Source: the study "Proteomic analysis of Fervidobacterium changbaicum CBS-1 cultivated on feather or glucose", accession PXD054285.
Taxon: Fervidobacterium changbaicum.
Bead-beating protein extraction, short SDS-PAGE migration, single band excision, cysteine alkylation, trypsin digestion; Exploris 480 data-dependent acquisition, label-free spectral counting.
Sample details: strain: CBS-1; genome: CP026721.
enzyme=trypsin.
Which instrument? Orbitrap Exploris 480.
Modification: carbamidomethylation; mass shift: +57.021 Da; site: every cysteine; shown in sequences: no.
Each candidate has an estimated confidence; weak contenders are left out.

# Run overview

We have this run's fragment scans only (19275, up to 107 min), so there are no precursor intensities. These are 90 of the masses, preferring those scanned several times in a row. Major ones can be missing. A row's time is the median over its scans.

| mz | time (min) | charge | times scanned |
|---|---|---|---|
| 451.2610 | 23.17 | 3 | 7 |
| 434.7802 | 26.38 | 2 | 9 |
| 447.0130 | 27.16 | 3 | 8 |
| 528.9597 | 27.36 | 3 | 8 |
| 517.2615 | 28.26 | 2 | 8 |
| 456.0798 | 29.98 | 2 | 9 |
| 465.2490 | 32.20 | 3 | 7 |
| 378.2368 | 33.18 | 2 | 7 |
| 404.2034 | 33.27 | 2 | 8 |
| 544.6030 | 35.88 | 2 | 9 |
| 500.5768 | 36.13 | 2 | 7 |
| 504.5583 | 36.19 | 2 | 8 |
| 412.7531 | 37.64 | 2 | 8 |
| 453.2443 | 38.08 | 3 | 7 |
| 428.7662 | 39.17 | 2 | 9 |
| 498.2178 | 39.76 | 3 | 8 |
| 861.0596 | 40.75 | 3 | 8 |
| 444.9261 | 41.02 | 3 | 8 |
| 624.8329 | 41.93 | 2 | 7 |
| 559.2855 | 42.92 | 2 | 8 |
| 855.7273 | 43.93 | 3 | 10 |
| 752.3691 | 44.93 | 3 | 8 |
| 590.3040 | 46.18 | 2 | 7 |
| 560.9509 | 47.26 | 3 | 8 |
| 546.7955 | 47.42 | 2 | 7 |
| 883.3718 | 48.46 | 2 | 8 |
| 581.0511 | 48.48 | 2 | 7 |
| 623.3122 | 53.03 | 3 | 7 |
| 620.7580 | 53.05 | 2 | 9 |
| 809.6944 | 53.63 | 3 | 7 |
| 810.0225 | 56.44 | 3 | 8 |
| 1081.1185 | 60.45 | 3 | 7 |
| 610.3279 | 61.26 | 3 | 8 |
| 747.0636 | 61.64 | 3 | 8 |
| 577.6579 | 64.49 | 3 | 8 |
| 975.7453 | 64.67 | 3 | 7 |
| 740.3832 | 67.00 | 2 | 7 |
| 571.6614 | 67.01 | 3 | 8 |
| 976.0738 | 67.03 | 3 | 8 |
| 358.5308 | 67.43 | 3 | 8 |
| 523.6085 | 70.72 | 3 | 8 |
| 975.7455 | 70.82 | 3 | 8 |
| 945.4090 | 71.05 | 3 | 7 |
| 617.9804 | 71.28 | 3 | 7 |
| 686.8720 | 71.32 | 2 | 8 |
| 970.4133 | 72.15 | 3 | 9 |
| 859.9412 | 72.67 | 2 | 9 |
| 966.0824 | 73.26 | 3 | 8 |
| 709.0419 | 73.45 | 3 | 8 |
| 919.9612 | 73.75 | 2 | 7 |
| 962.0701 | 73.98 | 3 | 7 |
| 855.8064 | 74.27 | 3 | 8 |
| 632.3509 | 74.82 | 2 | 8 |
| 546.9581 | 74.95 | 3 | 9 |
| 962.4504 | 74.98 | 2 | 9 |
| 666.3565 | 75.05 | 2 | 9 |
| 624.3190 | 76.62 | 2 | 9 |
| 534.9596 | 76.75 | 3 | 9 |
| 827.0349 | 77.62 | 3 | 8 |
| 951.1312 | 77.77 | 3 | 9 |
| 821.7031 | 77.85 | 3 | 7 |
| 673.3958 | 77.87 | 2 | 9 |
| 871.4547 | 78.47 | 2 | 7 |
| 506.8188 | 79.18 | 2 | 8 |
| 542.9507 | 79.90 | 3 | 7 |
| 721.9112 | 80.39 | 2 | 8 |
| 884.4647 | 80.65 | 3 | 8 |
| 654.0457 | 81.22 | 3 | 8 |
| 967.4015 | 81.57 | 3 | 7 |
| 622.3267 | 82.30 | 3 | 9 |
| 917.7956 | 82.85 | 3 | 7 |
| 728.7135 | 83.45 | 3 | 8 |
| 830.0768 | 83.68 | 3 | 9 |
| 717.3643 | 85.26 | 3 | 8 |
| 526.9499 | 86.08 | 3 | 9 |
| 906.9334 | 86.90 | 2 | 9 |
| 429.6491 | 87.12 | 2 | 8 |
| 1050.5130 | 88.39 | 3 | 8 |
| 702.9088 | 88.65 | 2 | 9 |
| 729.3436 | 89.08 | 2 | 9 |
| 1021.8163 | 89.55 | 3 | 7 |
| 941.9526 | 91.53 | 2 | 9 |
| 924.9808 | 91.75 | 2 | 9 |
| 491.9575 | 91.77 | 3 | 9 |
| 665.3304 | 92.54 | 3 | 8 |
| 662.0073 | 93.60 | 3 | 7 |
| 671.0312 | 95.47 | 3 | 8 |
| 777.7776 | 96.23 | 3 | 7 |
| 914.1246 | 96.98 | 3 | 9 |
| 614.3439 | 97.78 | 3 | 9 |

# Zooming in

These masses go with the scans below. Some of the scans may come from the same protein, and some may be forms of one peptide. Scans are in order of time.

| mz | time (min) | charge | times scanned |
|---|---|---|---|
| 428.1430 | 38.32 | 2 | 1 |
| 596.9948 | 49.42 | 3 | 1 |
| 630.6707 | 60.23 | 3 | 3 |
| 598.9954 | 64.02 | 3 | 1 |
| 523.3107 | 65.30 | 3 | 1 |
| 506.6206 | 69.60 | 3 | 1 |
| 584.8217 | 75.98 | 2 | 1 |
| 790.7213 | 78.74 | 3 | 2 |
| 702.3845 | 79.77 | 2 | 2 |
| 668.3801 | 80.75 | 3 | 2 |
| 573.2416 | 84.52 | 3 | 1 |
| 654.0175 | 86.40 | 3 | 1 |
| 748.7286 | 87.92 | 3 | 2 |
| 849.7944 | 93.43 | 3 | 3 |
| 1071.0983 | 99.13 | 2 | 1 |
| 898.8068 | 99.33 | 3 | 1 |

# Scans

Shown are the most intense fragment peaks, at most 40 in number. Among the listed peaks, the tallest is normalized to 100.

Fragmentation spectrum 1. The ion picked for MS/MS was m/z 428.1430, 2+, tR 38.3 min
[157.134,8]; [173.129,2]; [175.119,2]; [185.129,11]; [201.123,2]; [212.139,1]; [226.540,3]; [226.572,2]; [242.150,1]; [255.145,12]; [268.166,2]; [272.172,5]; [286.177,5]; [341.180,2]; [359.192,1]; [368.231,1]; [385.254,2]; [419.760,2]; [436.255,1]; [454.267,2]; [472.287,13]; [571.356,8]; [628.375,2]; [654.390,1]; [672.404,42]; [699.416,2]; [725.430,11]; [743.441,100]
Labelled peaks: no ion series assigned
Peptide: not identified

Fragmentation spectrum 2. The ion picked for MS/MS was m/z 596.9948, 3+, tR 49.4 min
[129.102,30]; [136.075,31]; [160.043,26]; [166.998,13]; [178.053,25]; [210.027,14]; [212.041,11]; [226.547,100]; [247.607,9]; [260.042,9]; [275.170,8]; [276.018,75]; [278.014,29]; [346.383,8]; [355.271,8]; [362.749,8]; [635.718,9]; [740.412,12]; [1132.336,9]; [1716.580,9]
Labelled peaks: 275.17: y3, 740.41: y7, 355.27: b3, 129.10: y1-H2O, 136.08: imm. Y
Peptide: KLIVTMYAESQLHAGK 0.60

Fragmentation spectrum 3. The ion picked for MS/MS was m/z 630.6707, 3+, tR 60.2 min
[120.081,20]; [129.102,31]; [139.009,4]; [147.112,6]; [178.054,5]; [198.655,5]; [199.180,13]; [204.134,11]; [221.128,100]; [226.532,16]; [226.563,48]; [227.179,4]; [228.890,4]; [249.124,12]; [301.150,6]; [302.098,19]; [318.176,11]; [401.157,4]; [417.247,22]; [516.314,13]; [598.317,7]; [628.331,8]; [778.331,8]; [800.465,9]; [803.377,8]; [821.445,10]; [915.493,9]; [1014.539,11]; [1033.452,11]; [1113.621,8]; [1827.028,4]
Labelled peaks: 147.11: y1, 204.13: y2, 318.18: y3, 417.25: y4, 516.31: y5, 800.47: y8, 915.49: y9, 1014.54: y10, 1113.62: y11, 821.45: y16++, 249.12: b2, 129.10: y1-H2O, 301.15: y3-NH3, 221.13: a2, 302.10: int DGE, 120.08: imm. F
Peptide: TFDGEVKVVDGNIVVNGK 0.99

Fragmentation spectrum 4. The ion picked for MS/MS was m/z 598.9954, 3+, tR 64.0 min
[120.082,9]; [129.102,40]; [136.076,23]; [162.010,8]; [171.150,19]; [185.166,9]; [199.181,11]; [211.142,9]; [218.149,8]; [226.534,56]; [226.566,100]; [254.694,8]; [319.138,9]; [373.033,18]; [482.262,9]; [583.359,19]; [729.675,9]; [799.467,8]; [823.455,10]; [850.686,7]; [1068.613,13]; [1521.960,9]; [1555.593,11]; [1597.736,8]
Labelled peaks: 218.15: y2, 482.26: y4, 823.46: y7, 583.36: b5, 129.10: y1-H2O, 211.14: b2-NH3, 136.08: imm. Y
Peptide: KVQNLPYEEIVTYAK 0.85

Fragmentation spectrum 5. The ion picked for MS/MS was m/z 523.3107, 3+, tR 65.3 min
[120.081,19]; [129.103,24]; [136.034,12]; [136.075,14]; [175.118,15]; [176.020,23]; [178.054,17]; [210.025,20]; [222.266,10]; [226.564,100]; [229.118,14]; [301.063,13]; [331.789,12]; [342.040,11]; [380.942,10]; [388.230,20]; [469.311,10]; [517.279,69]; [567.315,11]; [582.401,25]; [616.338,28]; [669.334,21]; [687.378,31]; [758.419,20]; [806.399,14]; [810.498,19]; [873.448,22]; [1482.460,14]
Labelled peaks: 175.12: y1, 388.23: y3, 517.28: y4, 616.34: y5, 687.38: y6, 758.42: y7, 873.45: y8, 469.31: b4, 582.40: b5, 810.50: b7, 229.12: int ID
Peptide: KVQLLIDAAVENVR 0.99

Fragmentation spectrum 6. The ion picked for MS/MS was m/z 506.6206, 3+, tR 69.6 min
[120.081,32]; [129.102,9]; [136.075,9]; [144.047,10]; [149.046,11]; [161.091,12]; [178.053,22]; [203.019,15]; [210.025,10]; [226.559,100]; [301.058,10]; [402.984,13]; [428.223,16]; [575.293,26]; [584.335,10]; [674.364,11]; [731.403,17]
Labelled peaks: 428.22: y4, 575.29: y5, 674.36: y6, 584.34: b5, 731.40: b6, 129.10: y1-H2O, 120.08: imm. F
Peptide: KLNIDFLVFSGHK 0.90

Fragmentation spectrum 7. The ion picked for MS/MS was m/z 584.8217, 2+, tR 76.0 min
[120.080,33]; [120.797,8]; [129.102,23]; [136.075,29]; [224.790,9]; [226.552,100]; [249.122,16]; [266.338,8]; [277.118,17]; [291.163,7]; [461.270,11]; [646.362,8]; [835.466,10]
Labelled peaks: 291.16: y3, 461.27: y5, 835.47: y9, 129.10: y1-H2O, 120.08: imm. F, 136.08: imm. Y
Peptide: YGLGAFVGLSGK 0.90

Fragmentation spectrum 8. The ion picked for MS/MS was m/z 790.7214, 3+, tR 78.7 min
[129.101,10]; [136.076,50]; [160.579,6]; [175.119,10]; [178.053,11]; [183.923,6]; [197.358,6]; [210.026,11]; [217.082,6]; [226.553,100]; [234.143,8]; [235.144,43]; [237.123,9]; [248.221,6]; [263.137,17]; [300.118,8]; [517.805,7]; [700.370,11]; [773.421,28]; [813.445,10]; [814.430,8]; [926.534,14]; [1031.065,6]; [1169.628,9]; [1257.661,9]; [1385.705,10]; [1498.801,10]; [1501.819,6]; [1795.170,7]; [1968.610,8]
Labelled peaks: 234.14: y2, 700.37: y6, 813.45: y7, 926.53: y8, 1169.63: y10, 1385.71: y12, 1498.80: y13, 814.43: y14++, 263.14: b2, 129.10: y1-H2O, 235.14: a2, 217.08: int TD, 136.08: imm. Y
Peptide: VYTDTYEIESGWIIHTEVSK 0.90

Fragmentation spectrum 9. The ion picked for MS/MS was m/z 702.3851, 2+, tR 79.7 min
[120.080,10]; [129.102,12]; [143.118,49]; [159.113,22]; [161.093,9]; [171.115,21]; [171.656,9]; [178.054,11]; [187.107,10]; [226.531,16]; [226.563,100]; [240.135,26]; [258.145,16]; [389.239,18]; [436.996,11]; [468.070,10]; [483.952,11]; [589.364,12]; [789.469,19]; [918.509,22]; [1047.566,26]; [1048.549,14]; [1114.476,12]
Labelled peaks: 389.24: y3, 589.36: y5, 789.47: y7, 918.51: y8, 1047.57: y9, 171.12: b2, 258.15: b3, 129.10: y1-H2O, 240.14: b3-H2O, 143.12: a2, 159.11: int SV-CO, 187.11: int SV
Peptide: GISVEESISILEK 0.99

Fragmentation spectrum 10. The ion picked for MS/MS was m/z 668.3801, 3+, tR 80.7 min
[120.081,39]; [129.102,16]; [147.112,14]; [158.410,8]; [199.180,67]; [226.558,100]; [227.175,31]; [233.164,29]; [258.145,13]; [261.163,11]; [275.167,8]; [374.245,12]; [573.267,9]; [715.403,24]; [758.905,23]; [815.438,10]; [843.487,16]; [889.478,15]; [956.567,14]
Labelled peaks: 147.11: y1, 275.17: y2, 715.40: y6, 843.49: y7, 956.57: y8, 758.91: y14++, 815.44: y15++, 227.18: b2, 374.25: b3, 129.10: y1-H2O, 258.15: y2-NH3, 199.18: a2, 120.08: imm. F
Peptide: LIFITDGGMVIKPTLEQK 0.90

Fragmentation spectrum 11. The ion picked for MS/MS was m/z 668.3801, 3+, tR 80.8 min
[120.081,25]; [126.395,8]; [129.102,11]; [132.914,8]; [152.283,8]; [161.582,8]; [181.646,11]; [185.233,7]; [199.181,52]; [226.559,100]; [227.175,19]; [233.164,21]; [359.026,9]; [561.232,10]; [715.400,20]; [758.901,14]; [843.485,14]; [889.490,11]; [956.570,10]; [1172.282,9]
The same precursor as scan 10 and at about the same time. Recurring here: scan 10's b2, y6, y7, y8 and y14++.
Labelled peaks: 715.40: y6, 843.49: y7, 956.57: y8, 758.90: y14++, 227.18: b2, 129.10: y1-H2O, 199.18: a2, 120.08: imm. F
Peptide: LIFITDGGMVIKPTLEQK 0.90

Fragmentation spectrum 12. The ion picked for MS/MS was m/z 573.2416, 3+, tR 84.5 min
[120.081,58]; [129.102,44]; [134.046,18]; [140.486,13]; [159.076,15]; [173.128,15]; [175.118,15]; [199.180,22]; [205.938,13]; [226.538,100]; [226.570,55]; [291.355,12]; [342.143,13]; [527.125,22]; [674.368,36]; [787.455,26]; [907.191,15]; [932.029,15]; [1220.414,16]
Labelled peaks: no ion series assigned
Peptide: unidentified

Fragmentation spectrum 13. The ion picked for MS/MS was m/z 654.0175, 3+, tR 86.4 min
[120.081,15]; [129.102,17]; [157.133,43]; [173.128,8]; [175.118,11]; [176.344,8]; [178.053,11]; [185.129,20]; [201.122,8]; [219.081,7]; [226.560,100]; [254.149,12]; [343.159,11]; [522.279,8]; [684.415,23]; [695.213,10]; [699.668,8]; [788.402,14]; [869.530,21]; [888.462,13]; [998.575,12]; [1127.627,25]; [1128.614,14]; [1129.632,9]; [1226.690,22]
Labelled peaks: 175.12: y1, 684.42: y5, 869.53: y7, 998.58: y8, 1127.63: y9, 1226.69: y10, 788.40: y13++, 888.46: y15++, 185.13: b2, 254.15: b3-H2O, 157.13: a2, 173.13: int LS-CO, 201.12: int LS, 219.08: int SM
Peptide: ALSISMMVEEGKPIIWR 0.99

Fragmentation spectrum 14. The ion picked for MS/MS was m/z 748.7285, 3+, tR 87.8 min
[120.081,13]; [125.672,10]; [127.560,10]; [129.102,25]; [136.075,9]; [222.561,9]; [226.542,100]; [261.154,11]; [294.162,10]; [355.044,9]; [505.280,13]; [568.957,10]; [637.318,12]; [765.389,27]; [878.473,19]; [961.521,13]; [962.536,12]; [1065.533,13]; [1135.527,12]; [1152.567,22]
Labelled peaks: 261.15: y2, 505.28: y4, 1065.53: y9, 1152.57: y10, 637.32: b6, 765.39: b7, 878.47: b8, 129.10: y1-H2O, 1135.53: y10-NH3, 961.52: b9-H2O, 120.08: imm. F
Peptide: ITHGVEQITISGNFLEMLNK 0.90

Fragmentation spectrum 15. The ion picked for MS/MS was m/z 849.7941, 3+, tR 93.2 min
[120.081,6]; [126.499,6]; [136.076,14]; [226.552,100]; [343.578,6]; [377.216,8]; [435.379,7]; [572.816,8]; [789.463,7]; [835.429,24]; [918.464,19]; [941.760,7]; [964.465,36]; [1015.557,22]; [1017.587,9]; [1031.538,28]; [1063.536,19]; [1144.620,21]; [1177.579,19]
Labelled peaks: 377.22: y3, 835.43: y8, 964.47: y9, 1063.54: y10, 1177.58: y11, 918.46: b8, 1031.54: b9, 1144.62: b10, 572.82: b10++, 120.08: imm. F
Peptide: VFEKDIDAILILNVESSNAVTTR 0.90

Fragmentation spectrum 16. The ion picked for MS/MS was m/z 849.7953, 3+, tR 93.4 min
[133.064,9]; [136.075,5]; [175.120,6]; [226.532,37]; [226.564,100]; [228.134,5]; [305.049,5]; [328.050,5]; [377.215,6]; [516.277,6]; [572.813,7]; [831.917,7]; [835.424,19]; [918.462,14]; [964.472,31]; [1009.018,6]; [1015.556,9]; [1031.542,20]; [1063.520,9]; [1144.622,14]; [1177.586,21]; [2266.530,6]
Same precursor as scan 15 and at about the same time. Recurring here: that scan's b9, b10, b10++, y3, y8, y9, y10 and y11.
Labelled peaks: 175.12: y1, 377.22: y3, 835.42: y8, 964.47: y9, 1063.52: y10, 1177.59: y11, 918.46: b8, 1031.54: b9, 516.28: b9++, 1144.62: b10, 572.81: b10++, 228.13: int LN
Peptide: VFEKDIDAILILNVESSNAVTTR 0.90

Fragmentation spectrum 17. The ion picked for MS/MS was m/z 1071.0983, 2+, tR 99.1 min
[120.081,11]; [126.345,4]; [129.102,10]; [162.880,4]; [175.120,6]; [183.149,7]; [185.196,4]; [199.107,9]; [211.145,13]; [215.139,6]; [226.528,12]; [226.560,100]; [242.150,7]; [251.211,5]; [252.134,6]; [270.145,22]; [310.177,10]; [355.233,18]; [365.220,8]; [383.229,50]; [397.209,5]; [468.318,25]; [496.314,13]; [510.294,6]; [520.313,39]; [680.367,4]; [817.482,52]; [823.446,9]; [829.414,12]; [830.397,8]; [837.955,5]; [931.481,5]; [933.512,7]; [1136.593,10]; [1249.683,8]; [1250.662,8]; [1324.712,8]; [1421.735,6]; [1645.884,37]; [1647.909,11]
Labelled peaks: 310.18: y2, 520.31: y4, 817.48: y7, 1136.59: y10, 1249.68: y11, 1645.88: y15, 823.45: y15++, 211.15: b2, 383.23: b4, 496.31: b5, 1324.71: b13, 129.10: y1-H2O, 365.22: b4-H2O, 183.15: a2, 355.23: a4, 468.32: a5, 199.11: int PT, 252.13: int PTA-H2O, 270.15: int PTA, 397.21: int LPEG, 510.29: int PEGLL, 120.08: imm. F
Peptide: IPTALPEGLLGFDPSLPLYK 0.90

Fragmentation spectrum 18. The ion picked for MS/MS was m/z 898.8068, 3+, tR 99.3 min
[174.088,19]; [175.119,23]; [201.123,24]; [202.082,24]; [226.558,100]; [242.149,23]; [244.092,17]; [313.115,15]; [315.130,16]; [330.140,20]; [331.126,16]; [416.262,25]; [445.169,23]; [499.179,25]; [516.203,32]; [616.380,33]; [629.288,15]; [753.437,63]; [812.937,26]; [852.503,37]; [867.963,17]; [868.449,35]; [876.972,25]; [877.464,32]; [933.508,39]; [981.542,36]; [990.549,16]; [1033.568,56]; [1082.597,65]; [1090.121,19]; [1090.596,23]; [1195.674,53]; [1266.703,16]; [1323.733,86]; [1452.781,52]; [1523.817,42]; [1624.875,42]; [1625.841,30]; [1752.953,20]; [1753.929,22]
Labelled peaks: 175.12: y1, 416.26: y3, 616.38: y5, 753.44: y6, 852.50: y7, 981.54: y8, 1082.60: y9, 1195.67: y10, 1266.70: y11, 1323.73: y12, 1452.78: y13, 1523.82: y14, 1624.88: y15, 812.94: y15++, 1752.95: y16, 876.97: y16++, 933.51: y17++, 1033.57: y19++, 1090.12: y20++, 202.08: b2, 330.14: b3, 445.17: b4, 516.20: b5, 629.29: b6, 867.96: y16-H2O++, 868.45: y16-NH3++, 313.12: b3-NH3, 499.18: b5-NH3, 174.09: a2, 201.12: int IS, 242.15: int IQ, 244.09: int QD, 315.13: int QDA, 331.13: int SQD
Peptide: NSQDAISLIQTAEGALTEVHSILQR 0.99

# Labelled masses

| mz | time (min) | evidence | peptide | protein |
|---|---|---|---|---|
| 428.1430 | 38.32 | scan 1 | not assigned | - |
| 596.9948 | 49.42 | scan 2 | KLIVTMYAESQLHAGK (uncertain) | - |
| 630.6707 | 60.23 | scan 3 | TFDGEVKVVDGNIVVNGK | - |
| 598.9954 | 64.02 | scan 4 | KVQNLPYEEIVTYAK | - |
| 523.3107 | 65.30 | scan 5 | KVQLLIDAAVENVR | - |
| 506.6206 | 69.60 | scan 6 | KLNIDFLVFSGHK | - |
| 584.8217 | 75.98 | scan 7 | YGLGAFVGLSGK | - |
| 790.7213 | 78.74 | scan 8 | VYTDTYEIESGWIIHTEVSK | - |
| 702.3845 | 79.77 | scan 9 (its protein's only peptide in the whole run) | GISVEESISILEK | nusA (rests on one peptide) |
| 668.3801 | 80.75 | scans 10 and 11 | LIFITDGGMVIKPTLEQK | - |
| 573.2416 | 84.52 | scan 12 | not assigned | - |
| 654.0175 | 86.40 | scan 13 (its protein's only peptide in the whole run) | ALSISMMVEEGKPIIWR | Iron-sulfur cluster carrier protein (A0ABX5QPI3) (rests on one peptide) |
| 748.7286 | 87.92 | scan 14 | ITHGVEQITISGNFLEMLNK | - |
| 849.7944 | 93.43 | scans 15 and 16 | VFEKDIDAILILNVESSNAVTTR | - |
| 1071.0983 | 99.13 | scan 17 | IPTALPEGLLGFDPSLPLYK | - |
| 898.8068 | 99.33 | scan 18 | NSQDAISLIQTAEGALTEVHSILQR | - |